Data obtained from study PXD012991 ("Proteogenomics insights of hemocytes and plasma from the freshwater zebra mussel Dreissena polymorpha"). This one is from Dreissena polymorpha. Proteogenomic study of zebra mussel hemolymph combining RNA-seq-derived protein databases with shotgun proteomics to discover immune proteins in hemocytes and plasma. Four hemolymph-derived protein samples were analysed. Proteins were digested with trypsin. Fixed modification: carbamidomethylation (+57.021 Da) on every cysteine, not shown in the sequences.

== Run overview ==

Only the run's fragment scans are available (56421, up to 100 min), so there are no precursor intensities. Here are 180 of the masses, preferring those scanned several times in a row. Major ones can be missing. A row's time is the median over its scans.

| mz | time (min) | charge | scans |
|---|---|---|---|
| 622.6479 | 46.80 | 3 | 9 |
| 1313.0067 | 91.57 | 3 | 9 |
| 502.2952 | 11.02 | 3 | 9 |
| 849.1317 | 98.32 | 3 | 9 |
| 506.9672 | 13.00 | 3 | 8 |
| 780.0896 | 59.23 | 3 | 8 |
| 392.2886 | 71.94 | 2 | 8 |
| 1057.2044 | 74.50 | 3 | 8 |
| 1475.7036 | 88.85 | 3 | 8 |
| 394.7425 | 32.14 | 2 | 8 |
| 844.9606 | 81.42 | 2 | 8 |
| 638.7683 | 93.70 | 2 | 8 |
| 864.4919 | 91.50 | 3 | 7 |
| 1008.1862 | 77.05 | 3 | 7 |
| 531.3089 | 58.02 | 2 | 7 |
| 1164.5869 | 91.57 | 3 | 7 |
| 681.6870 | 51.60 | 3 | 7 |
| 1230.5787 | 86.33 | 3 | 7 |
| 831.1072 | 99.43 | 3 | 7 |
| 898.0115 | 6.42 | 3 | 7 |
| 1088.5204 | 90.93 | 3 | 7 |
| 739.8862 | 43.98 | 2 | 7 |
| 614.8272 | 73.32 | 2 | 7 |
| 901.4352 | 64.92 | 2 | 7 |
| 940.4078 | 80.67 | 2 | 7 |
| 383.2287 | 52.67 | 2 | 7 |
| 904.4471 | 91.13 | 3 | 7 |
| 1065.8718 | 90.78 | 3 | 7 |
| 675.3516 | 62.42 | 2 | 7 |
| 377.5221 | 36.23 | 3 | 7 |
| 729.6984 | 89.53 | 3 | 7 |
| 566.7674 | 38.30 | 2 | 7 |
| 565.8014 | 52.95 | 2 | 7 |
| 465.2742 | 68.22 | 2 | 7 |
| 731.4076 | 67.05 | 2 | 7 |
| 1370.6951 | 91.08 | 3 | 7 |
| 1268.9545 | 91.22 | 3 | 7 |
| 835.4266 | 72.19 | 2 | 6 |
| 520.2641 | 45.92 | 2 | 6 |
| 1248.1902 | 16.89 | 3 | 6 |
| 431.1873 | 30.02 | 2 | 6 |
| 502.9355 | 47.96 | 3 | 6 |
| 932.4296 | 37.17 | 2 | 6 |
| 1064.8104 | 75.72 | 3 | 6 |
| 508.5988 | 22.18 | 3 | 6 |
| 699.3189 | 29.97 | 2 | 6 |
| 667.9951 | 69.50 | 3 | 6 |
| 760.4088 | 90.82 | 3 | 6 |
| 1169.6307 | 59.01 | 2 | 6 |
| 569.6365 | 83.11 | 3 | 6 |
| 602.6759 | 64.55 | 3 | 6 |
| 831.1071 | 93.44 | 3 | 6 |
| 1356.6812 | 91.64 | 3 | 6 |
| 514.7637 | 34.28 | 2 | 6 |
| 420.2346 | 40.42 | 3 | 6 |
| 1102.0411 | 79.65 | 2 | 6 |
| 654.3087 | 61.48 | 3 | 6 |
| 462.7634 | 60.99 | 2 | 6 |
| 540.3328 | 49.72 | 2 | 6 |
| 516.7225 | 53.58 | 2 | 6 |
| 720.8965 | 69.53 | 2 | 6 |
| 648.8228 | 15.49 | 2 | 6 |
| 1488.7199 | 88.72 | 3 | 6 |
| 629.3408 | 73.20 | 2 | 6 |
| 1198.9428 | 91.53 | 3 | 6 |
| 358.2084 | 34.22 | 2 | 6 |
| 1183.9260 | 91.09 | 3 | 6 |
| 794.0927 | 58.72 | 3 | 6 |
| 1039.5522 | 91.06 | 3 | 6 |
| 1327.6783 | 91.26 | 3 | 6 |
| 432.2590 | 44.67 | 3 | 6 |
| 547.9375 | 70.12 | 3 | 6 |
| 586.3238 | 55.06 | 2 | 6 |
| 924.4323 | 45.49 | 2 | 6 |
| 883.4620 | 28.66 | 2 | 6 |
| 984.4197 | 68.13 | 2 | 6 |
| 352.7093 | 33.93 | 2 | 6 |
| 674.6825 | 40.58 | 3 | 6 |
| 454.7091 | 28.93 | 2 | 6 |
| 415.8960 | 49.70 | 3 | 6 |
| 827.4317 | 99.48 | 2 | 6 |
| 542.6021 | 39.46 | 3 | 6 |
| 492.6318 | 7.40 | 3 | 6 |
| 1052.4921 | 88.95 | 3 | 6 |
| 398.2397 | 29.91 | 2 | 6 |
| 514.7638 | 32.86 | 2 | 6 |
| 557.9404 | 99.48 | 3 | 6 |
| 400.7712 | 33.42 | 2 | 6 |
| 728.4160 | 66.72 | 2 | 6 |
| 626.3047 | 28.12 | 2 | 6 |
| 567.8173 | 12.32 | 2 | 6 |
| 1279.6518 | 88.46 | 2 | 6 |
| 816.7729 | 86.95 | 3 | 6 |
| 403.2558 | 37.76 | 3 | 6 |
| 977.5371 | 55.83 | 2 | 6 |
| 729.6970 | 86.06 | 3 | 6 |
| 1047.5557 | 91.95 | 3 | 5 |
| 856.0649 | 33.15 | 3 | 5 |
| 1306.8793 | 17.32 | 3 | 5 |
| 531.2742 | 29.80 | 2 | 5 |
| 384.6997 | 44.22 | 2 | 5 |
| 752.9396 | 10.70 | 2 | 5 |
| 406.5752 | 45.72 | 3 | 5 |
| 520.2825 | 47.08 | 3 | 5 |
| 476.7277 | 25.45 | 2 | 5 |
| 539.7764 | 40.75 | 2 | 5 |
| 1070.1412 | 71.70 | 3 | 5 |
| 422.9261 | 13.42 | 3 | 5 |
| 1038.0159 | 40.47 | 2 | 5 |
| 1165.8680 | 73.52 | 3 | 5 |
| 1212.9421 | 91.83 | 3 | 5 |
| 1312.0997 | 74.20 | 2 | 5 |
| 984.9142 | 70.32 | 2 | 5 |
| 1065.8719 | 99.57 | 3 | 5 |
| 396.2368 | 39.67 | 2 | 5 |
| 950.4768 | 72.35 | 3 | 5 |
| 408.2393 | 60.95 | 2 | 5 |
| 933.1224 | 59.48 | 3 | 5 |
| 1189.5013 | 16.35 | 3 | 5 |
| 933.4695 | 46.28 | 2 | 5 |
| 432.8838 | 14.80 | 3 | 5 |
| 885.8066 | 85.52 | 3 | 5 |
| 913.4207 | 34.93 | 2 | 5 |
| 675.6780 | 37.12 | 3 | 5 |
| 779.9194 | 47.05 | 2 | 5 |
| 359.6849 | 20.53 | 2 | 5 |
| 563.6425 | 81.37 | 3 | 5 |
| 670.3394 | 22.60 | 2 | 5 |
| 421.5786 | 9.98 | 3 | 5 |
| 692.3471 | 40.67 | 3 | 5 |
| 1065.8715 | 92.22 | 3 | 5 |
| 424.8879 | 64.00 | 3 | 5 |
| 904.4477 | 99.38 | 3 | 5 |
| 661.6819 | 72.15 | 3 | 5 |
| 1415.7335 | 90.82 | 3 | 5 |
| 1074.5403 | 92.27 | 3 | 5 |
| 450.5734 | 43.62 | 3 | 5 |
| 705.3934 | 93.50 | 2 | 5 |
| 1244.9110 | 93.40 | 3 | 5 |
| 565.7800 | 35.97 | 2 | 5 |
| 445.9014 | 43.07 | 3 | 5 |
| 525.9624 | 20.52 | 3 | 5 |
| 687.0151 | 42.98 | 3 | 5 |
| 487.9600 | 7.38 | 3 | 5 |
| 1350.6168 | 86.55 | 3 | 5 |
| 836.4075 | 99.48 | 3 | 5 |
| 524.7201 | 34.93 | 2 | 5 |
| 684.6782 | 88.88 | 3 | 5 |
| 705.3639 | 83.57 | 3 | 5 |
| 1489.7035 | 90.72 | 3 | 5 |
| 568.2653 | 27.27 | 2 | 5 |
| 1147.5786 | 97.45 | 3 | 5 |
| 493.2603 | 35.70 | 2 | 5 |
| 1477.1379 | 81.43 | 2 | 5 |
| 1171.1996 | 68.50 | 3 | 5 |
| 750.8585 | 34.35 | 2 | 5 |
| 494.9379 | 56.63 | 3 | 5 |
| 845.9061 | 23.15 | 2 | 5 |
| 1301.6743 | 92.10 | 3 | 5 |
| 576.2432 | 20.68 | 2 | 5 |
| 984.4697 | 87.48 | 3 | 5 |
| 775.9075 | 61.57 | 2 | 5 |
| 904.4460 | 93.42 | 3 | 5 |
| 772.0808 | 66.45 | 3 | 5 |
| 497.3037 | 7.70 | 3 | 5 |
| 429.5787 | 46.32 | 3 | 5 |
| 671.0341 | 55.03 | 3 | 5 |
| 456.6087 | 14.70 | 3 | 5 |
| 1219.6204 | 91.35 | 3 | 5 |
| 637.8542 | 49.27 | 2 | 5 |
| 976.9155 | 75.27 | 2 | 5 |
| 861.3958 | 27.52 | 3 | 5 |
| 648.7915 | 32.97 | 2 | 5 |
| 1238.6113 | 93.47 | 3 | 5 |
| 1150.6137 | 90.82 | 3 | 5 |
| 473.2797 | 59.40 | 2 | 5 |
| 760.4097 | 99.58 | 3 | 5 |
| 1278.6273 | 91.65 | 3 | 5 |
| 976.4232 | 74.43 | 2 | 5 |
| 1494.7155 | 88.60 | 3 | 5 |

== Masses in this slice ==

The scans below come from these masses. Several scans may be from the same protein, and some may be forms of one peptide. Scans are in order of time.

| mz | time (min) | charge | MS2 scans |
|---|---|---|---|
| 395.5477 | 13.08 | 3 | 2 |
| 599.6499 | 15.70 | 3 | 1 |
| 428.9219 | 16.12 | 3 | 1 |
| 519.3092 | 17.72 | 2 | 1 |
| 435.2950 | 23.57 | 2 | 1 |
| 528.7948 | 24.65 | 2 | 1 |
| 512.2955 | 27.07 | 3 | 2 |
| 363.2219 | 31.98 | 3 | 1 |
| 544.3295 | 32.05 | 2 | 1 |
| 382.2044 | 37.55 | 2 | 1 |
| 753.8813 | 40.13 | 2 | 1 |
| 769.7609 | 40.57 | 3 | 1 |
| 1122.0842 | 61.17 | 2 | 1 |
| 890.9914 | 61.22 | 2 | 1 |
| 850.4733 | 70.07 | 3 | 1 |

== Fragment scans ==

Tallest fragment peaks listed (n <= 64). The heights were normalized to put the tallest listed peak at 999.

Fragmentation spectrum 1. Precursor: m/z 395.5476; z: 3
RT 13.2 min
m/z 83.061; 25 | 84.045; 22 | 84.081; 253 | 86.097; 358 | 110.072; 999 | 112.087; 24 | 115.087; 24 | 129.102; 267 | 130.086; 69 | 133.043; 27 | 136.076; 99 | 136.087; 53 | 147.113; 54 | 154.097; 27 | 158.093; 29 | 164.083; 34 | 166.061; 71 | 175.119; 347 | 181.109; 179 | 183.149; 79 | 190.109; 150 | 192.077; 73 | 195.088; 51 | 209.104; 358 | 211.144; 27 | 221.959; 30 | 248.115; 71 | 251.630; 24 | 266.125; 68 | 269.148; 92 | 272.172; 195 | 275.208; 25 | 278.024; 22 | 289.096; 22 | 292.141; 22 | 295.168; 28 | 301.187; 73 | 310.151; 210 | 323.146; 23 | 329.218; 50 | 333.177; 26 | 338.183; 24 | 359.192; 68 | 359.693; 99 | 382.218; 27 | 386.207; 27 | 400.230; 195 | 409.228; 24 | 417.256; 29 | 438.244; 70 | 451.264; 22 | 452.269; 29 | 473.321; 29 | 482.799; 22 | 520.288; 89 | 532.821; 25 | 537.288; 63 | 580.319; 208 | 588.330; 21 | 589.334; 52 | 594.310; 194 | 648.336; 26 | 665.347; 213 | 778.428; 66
Ranked matches: {"HATPLAGHQPR": "high, 99%"}
Labelled peaks:
84.045  imm(Q-NH3)
86.097  imm(L/I)
110.072  imm(H)
112.087  imm(R-NH3)
158.093  y1-NH3
175.119  y1
181.109  a2
183.149  internal-PL-CO
195.088  internal-GH
209.104  b2
211.144  internal-PL
266.125  internal-HQ
269.148  y4 2+
272.172  y2
292.141  b3-H2O
310.151  b3
323.146  internal-GHQ
333.177  y6 2+
382.218  y3-H2O
400.230  y3
438.244  y8 2+
520.288  b5
537.288  y4
594.310  y5
665.347  y6
778.428  y7

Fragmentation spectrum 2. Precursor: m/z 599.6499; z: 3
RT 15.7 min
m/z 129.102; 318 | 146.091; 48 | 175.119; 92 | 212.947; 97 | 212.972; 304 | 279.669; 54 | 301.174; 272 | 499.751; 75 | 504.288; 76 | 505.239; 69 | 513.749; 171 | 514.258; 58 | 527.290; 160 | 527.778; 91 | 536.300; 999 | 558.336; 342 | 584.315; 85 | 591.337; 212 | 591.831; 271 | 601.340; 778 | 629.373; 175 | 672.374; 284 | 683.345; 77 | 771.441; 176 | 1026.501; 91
Ranked matches: {"KRPADDQGSAVAPSAK(+43.01)R": "low, 40%", "something else": "low, 60%"}
Labelled peaks:
175.119  y1
301.174  y5 2+
504.288  y4
505.239  b10-NH3 2+
513.749  b10 2+
584.315  y5-NH3
601.340  y5
672.374  y6
683.345  b6
771.441  y7
1026.501  b10

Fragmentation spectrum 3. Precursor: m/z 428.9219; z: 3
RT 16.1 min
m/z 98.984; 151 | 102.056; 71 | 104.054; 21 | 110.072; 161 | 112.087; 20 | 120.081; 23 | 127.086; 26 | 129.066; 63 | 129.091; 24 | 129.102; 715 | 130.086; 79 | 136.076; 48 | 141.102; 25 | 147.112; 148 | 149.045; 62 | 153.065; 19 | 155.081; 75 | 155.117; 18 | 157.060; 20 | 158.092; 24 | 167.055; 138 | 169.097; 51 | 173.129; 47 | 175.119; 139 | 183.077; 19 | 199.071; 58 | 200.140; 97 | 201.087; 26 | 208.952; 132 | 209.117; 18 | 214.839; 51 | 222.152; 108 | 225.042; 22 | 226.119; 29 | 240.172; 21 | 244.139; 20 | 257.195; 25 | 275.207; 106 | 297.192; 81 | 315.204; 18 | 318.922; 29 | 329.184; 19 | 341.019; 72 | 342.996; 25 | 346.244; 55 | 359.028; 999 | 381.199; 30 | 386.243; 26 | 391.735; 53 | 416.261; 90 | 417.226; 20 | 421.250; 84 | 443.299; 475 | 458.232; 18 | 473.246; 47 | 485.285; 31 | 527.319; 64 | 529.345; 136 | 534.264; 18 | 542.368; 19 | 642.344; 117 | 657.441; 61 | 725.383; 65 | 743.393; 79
Ranked matches: {"KAEVVDTVPAKK": "high, 99%"}
Labelled peaks:
102.056  imm(E)
129.102  y1-H2O
130.086  y1-NH3
147.112  y1
200.140  b2
222.152  y4 2+
257.195  y2-H2O
275.207  y2
297.192  internal-PAK
329.184  b3
346.244  y3
443.299  y4
527.319  b5
542.368  y5
642.344  b6
725.383  b7-H2O
743.393  b7

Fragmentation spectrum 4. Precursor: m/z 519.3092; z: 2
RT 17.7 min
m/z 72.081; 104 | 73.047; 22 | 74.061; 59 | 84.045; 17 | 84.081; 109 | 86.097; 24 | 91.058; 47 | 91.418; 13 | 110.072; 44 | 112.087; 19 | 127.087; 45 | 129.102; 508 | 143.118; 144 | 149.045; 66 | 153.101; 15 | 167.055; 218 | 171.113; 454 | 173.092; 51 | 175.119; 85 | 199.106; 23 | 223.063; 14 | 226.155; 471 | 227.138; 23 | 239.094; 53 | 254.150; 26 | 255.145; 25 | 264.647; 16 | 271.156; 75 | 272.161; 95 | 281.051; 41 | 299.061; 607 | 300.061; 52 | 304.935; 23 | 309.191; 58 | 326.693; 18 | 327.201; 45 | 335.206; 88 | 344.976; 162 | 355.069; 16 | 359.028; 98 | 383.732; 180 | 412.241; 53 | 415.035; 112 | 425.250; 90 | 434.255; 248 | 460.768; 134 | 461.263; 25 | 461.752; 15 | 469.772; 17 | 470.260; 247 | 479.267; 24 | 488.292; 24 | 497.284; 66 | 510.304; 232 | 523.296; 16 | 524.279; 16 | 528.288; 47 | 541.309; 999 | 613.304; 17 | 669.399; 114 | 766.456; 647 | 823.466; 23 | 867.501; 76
Ranked matches: {"VATPKPATPR": "high, 99%"}
Labelled peaks:
72.081  imm(V)
74.061  imm(T)
84.081  imm(K-NH3)
112.087  imm(R-NH3)
143.118  a2
153.101  b2-H2O
171.113  b2
173.092  internal-AT
175.119  y1
199.106  internal-TP
226.155  internal-PK
254.150  b3-H2O
255.145  y2-NH3
271.156  y5 2+
272.161  b3
309.191  internal-TPK-H2O
326.693  y6-NH3 2+
327.201  internal-TPK
335.206  y6 2+
383.732  b8 2+
425.250  y8-H2O 2+
434.255  y8 2+
460.768  y9-H2O 2+
461.263  y9-NH3 2+
469.772  y9 2+
510.304  precursor-H2O 2+
523.296  y5-H2O
524.279  y5-NH3
541.309  y5
669.399  y6
766.456  b8
867.501  y8

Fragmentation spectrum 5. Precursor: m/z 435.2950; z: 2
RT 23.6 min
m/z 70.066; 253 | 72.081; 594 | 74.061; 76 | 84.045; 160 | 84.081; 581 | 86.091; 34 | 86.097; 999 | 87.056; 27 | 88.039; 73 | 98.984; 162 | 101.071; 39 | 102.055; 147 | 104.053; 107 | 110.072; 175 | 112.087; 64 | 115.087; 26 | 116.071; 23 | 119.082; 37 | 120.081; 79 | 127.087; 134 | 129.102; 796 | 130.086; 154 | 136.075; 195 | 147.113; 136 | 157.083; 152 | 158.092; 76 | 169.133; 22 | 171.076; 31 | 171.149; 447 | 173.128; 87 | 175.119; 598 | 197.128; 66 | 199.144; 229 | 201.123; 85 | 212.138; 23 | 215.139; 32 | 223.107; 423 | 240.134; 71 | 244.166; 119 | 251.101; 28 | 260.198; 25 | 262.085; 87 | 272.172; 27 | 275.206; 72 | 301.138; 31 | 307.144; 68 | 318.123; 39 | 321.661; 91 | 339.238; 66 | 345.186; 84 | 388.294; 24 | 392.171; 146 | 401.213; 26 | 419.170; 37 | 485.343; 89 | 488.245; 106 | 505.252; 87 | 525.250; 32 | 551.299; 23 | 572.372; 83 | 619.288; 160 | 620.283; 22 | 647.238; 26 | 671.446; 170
Ranked matches: {"VVVSPLKK": "high, 99%"}
Labelled peaks:
70.066  imm(P)
72.081  imm(V)
84.081  imm(K-NH3)
86.097  imm(L/I)
129.102  y1-H2O
130.086  y1-NH3
147.113  y1
171.149  a2
199.144  b2
275.206  y2
339.238  internal-PLK
388.294  y3
485.343  y4
572.372  y5
671.446  y6

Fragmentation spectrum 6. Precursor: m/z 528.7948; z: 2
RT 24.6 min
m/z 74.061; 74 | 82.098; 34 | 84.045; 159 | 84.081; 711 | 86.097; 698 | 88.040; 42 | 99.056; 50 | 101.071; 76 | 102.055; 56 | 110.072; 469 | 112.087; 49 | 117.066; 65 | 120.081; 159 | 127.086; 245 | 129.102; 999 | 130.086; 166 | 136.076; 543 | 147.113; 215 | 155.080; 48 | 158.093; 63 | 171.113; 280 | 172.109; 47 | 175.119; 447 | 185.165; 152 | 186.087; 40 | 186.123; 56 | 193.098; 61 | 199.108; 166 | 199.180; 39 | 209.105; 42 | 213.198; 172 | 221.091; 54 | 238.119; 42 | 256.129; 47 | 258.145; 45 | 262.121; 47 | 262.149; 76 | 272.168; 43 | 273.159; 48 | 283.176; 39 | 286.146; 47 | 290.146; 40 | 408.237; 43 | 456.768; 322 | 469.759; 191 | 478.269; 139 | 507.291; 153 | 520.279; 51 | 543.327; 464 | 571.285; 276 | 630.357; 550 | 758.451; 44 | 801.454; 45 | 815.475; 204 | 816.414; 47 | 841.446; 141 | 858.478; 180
Ranked matches: {"TPGK(+43.01)SPAISR": "fairly high, 90%"}
Labelled peaks:
74.061  a1
86.097  imm(L/I)
112.087  imm(R-NH3)
158.093  y1-NH3
171.113  a2
175.119  y1
199.108  b2
238.119  b3-H2O
256.129  b3
262.149  y2
272.168  y5 2+
469.759  y9-NH3 2+
478.269  y9 2+
520.279  precursor-NH3 2+
543.327  y5
630.357  y6
801.454  y7
841.446  y8-NH3
858.478  y8

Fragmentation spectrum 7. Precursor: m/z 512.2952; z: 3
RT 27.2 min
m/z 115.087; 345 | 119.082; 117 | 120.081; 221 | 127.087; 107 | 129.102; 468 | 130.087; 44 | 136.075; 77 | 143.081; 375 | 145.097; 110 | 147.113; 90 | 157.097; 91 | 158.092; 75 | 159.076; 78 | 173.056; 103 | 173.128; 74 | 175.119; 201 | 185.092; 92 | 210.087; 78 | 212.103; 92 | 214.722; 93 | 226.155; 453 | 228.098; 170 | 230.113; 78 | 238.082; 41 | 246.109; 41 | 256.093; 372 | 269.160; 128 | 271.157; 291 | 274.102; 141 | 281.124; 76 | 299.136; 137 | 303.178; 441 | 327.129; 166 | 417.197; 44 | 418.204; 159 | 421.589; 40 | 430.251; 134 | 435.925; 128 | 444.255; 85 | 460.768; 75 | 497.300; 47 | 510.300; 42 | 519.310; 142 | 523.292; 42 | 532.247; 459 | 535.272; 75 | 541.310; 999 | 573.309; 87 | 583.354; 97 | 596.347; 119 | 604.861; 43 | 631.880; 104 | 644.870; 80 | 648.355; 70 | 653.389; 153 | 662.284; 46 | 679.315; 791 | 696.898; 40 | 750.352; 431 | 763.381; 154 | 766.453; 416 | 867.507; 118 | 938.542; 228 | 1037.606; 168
Compared with scan 4, the neutral mass is about 497.26 Da heavier. The peaks in common include scan 4's y1, y5, y5 2+ and y8.
Ranked matches: {"AASPK(+43.01)VATPKPATPR": "fairly high, 90%"}
Labelled peaks:
115.087  a2
143.081  b2
158.092  y1-NH3
175.119  y1
212.103  b3-H2O
230.113  b3
271.157  y5 2+
435.925  y12 3+
444.255  y4
460.768  y9-H2O 2+
510.300  y10-H2O 2+
519.310  y10 2+
523.292  y5-H2O
541.310  y5
573.309  b12-NH3 2+
596.347  y11-NH3 2+
604.861  y11 2+
644.870  y12-NH3 2+
653.389  y12 2+
696.898  y13 2+
766.453  y7
867.507  y8
938.542  y9
1037.606  y10

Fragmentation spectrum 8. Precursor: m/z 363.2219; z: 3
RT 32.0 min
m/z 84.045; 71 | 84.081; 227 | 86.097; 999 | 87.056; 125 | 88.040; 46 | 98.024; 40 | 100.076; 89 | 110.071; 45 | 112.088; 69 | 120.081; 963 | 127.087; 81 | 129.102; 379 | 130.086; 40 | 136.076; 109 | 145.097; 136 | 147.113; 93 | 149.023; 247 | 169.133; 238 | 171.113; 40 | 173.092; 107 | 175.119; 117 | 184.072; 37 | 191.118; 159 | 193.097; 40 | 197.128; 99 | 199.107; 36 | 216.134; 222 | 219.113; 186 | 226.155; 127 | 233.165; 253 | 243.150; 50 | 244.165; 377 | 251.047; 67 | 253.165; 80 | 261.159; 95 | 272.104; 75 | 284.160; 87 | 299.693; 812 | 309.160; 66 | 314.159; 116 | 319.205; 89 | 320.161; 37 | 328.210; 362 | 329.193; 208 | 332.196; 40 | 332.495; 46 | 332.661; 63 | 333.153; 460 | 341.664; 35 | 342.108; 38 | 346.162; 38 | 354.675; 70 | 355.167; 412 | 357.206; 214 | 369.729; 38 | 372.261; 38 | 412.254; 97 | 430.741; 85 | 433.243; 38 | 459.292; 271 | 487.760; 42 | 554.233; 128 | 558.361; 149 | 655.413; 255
Ranked matches: {"LFATPVSKPK": "high, 99%"}
Labelled peaks:
84.081  imm(K-NH3)
86.097  imm(L/I)
120.081  imm(F)
129.102  y1-H2O
130.086  y1-NH3
147.113  y1
226.155  y2-H2O
233.165  a2
243.150  b2-H2O
244.165  y2
261.159  b2
284.160  internal-PVS
319.205  y6-H2O 2+
320.161  internal-FAT
328.210  y6 2+
332.196  b3
369.729  y7-H2O 2+
372.261  y3
412.254  internal-PVSK
433.243  b4
459.292  y4
558.361  y5
655.413  y6

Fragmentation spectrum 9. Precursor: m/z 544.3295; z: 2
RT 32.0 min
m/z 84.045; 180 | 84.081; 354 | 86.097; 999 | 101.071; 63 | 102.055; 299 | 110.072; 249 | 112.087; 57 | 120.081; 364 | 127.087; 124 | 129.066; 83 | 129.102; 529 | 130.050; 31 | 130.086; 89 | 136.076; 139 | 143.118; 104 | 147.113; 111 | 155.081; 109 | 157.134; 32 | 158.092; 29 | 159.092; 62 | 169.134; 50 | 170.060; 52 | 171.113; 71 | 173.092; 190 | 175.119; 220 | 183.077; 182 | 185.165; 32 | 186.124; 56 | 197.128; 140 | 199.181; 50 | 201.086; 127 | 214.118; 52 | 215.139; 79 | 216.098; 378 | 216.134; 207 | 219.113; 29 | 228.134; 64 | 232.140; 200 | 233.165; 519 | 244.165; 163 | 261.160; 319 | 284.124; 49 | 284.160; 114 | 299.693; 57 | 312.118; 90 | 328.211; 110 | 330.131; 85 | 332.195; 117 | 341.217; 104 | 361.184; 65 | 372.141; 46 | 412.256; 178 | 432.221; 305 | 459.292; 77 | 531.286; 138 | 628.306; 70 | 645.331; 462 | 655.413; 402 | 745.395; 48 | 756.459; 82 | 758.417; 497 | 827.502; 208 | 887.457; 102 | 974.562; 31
The same neutral mass as scan 8, at another charge and at about the same time. Recurring here: that scan's b2, b3, y1, y2, y4, y6 and y6 2+.
Ranked matches: {"LFATPVSKPK": "high, 99%"}
Labelled peaks:
84.081  imm(K-NH3)
86.097  imm(L/I)
120.081  imm(F)
129.102  y1-H2O
130.086  y1-NH3
147.113  y1
233.165  a2
244.165  y2
261.160  b2
284.160  internal-PVS
328.211  y6 2+
332.195  b3
412.256  internal-PVSK
459.292  y4
655.413  y6
756.459  y7
827.502  y8
974.562  y9
Looks chimeric with: EAEINVAEGR (2+), giving y1 175.119, b2 201.086, y2 232.140, b3 330.131, y3 361.184, y4 432.221, y5 531.286, y6 645.331, y7 758.417, y8 887.457

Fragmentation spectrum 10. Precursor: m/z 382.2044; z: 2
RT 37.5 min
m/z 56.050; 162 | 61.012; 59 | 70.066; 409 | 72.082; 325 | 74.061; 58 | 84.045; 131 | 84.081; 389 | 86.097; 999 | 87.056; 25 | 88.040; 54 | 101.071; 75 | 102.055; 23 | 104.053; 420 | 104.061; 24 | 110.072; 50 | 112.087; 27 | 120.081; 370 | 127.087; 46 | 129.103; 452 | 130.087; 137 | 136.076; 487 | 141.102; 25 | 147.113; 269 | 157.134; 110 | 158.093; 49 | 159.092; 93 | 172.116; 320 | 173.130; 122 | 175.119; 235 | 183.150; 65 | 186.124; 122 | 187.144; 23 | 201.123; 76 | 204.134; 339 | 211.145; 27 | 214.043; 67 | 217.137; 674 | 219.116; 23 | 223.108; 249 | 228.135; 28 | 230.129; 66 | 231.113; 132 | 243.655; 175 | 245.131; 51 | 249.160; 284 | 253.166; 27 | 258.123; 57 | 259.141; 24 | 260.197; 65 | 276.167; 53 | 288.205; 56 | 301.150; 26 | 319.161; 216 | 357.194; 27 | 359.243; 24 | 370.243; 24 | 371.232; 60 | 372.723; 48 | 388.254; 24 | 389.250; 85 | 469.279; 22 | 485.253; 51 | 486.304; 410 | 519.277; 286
Ranked matches: {"MISIDGK": "fairly high, 90%"}
Labelled peaks:
84.081  imm(K-NH3)
86.097  imm(L/I)
88.040  imm(D)
104.053  imm(M)
129.103  y1-H2O
130.087  y1-NH3
147.113  y1
186.124  y2-H2O
204.134  y2
217.137  a2
245.131  b2
301.150  y3-H2O
319.161  y3
519.277  y5

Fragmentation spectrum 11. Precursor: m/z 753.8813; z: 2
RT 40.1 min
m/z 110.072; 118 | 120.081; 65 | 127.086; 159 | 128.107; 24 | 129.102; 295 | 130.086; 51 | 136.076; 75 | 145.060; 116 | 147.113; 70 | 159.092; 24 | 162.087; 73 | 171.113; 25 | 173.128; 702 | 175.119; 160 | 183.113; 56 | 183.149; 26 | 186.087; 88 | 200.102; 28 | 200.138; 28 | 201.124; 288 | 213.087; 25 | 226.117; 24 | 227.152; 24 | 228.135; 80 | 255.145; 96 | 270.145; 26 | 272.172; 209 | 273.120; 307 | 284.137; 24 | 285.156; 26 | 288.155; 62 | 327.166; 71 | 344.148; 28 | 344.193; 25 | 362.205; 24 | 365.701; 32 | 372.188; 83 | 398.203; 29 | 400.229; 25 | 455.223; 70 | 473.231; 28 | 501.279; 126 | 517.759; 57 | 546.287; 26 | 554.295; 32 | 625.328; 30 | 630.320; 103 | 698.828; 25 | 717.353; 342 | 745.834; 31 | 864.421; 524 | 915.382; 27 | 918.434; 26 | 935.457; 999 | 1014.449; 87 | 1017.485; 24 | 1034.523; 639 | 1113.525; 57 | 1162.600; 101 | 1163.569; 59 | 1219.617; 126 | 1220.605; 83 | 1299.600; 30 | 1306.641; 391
Ranked matches: {"TVSGQVAFSETQPR": "high, 99%"}
Labelled peaks:
120.081  imm(F)
145.060  internal-SG
171.113  internal-VA
173.128  a2
175.119  y1
183.113  b2-H2O
186.087  internal-GQ
200.138  internal-QV-CO
201.124  b2
226.117  internal-QP
228.135  internal-QV
255.145  y2-NH3
270.145  b3-H2O
272.172  y2
273.120  internal-SGQ
285.156  internal-GQV
288.155  b3
327.166  b4-H2O
372.188  internal-VSGQ
400.229  y3
455.223  b5-H2O
473.231  b5
501.279  y4
517.759  y9 2+
554.295  b6-H2O
625.328  b7-H2O
630.320  y5
717.353  y6
864.421  y7
918.434  y8-NH3
935.457  y8
1017.485  y9-NH3
1034.523  y9
1162.600  y10
1219.617  y11
1306.641  y12

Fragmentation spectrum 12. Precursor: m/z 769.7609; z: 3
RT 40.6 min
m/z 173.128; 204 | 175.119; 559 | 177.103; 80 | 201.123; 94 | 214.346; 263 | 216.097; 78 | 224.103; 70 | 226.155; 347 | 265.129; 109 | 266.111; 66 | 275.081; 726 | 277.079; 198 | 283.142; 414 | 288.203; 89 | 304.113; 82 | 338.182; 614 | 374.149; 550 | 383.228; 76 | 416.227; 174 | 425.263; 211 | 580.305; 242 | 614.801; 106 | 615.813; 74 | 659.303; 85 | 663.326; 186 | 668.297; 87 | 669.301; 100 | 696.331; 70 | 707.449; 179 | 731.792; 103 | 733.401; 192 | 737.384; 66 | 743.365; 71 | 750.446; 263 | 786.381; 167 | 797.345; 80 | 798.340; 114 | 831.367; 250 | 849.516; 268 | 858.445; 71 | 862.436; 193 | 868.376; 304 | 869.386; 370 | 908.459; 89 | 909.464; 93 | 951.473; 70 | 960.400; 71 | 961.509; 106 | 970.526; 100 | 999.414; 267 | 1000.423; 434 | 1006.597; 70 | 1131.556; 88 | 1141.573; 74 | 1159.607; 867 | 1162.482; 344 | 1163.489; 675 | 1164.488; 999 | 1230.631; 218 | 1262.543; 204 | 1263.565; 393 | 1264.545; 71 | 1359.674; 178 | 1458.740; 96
Ranked matches: {"AAPKPATLVVEAPTVENTSQKR": "fairly high, 90%"}
Labelled peaks:
175.119  y1
383.228  internal-PATL
425.263  b9 2+
580.305  y10 2+
733.401  y6
750.446  b8
849.516  b9
862.436  y7
961.509  y8
970.526  y18 2+
1159.607  y10
1230.631  y11
1359.674  y12
1458.740  y13
Looks chimeric with: NCVYMAESQDYR (2+), giving b2 275.081, y2 338.182, b3 374.149, y5 668.297, y6 797.345, y7 868.376, y8 999.414, y9 1162.482

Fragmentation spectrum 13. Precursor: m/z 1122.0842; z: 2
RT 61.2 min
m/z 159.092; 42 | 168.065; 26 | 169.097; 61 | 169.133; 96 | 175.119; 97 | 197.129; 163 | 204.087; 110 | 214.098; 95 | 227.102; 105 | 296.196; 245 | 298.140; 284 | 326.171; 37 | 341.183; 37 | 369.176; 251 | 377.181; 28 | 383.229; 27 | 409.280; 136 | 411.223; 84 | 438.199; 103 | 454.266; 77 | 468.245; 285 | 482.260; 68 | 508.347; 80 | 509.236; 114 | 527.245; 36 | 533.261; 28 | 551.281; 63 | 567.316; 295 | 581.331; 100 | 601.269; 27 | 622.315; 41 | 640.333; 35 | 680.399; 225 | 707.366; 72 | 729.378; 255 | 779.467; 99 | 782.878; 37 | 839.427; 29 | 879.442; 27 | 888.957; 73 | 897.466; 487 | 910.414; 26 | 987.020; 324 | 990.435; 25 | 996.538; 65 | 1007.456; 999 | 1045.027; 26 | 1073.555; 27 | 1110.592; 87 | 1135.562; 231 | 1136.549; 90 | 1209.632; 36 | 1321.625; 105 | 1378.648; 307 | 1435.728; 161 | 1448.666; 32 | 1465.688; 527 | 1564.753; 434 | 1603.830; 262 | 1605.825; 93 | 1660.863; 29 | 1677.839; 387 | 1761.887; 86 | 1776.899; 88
Ranked matches: {"APEAISAPAPEVNVPAPVQEEK": "high, 99%"}
Labelled peaks:
169.097  b2
298.140  b3
326.171  internal-PEV
341.183  a4
369.176  b4
411.223  internal-PEAI
454.266  a5
482.260  b5
533.261  y4
551.281  b6-H2O
622.315  b7-H2O
640.333  b7
729.378  y6
879.442  y8-H2O
897.466  y8
996.538  y9
1110.592  y10
1209.632  y11
1435.728  y13
1603.830  y15
1761.887  y17

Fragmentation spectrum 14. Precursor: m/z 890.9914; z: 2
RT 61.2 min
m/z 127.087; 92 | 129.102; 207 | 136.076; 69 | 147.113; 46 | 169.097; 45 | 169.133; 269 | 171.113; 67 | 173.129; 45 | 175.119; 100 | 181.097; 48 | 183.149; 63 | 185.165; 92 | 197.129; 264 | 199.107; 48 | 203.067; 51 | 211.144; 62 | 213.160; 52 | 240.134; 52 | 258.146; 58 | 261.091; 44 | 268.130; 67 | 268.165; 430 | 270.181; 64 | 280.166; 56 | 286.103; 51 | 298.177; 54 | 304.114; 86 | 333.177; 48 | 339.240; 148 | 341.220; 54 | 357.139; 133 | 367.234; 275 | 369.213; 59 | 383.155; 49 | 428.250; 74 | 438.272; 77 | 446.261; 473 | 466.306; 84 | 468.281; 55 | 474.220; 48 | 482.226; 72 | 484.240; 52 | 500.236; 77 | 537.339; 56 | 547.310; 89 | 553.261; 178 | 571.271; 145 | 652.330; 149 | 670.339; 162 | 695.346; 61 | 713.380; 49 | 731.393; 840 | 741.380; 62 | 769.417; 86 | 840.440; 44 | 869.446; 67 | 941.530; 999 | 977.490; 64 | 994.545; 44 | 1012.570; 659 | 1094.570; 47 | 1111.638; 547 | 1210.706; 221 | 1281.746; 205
Ranked matches: {"SDTPVAVVAPLPSTPTTK": "high, 99%"}
Labelled peaks:
129.102  y1-H2O
147.113  y1
169.097  internal-AP
169.133  internal-PV-CO
171.113  internal-VA
181.097  internal-TP-H2O
183.149  internal-PL-CO
197.129  internal-PV
199.107  internal-TP
203.067  b2
211.144  internal-PL
268.165  internal-PVA
270.181  internal-VAV
280.166  internal-TPV-H2O
286.103  b3-H2O
298.177  internal-TPV
304.114  b3
341.220  internal-AVVA
367.234  internal-PVAV
369.213  internal-TPVA
383.155  b4-H2O
428.250  y4-H2O
446.261  y4
466.306  internal-PVAVV
482.226  b5-H2O
484.240  internal-PSTPT
500.236  b5
537.339  internal-PVAVVA
547.310  y5
553.261  b6-H2O
571.271  b6
652.330  b7-H2O
670.339  b7
713.380  y7-H2O
731.393  y7
769.417  b8
840.440  b9
941.530  y9
1012.570  y10
1111.638  y11
1210.706  y12
1281.746  y13

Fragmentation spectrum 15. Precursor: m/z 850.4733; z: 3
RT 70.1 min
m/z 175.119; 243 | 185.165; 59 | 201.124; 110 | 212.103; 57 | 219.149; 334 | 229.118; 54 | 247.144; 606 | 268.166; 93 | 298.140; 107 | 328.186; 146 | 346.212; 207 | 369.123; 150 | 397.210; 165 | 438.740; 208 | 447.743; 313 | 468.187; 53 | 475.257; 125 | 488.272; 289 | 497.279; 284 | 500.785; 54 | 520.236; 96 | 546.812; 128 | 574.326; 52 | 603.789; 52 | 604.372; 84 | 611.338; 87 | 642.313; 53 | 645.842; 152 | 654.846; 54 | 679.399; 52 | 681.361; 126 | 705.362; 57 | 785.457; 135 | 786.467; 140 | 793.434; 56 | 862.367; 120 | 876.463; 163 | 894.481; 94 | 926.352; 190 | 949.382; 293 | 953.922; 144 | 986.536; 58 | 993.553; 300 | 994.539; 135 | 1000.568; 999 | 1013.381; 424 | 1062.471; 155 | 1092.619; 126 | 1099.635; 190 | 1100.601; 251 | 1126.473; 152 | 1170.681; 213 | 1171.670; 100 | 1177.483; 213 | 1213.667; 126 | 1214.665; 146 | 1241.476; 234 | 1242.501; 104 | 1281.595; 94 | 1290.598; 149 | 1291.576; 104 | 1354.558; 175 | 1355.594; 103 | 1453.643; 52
Ranked matches: {"ARPASPVNTVVESAAVPAVESASVLK": "fairly high, 90%"}
Labelled peaks:
268.166  internal-AVP
328.186  internal-VVE
397.210  internal-PAVE
438.740  b9-H2O 2+
447.743  b9 2+
488.272  b10-H2O 2+
497.279  b10 2+
500.785  y10 2+
546.812  b11 2+
604.372  y6
611.338  b12 2+
645.842  b13-H2O 2+
654.846  b13 2+
679.399  b7
681.361  b14-H2O 2+
793.434  b8
876.463  b9-H2O
894.481  b9
993.553  b10
1000.568  y10
1092.619  b11
1099.635  y11
1170.681  y12

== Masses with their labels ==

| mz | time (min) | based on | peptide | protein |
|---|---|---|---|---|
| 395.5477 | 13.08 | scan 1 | HATPLAGHQPR | FHA domain-containing protein (A0A9D3YWY0) |
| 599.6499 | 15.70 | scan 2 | KRPADDQGSAVAPSAK(+43.01)R (only a guess) | FHA domain-containing protein (A0A9D3YWY0), if the peptide is right |
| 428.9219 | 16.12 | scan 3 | KAEVVDTVPAKK | FHA domain-containing protein (A0A9D3YWY0) |
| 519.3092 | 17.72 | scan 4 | VATPKPATPR | FHA domain-containing protein (A0A9D3YWY0) |
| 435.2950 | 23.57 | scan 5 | VVVSPLKK | FHA domain-containing protein (A0A9D3YWY0) |
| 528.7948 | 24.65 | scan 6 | TPGK(+43.01)SPAISR | FHA domain-containing protein (A0A9D3YWY0) |
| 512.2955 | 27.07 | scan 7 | AASPK(+43.01)VATPKPATPR | FHA domain-containing protein (A0A9D3YWY0) |
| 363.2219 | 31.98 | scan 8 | LFATPVSKPK | FHA domain-containing protein (A0A9D3YWY0) |
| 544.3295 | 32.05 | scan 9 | LFATPVSKPK | FHA domain-containing protein (A0A9D3YWY0) |
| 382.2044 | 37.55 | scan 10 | MISIDGK | Ras-related protein Rab-2A (A0A9D4ICP7) |
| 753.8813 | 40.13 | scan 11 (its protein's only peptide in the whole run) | TVSGQVAFSETQPR | Protein SSUH2 homolog (A0A9D4GND5) (rests on one peptide) |
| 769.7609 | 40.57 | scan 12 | AAPKPATLVVEAPTVENTSQKR | FHA domain-containing protein (A0A9D3YWY0) |
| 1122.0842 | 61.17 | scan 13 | APEAISAPAPEVNVPAPVQEEK | FHA domain-containing protein (A0A9D3YWY0) |
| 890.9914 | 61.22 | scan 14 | SDTPVAVVAPLPSTPTTK | FHA domain-containing protein (A0A9D3YWY0) |
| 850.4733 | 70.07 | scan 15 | ARPASPVNTVVESAAVPAVESASVLK | FHA domain-containing protein (A0A9D3YWY0) |

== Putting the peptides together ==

- Scans 1, 3, 4, 5, 6, 7, 8, 9, 12, 13, 14 and 15: 11 peptides of FHA domain-containing protein (DPMN_065973, A0A9D3YWY0). These scans cover residues 121-130, 139-149, 290-299, 315-329, 643-660, 856-881, 1182-1191, 1486-1507, 1524-1531 and 1699-1732 of its 1868 residues. Scan 2 may belong here too.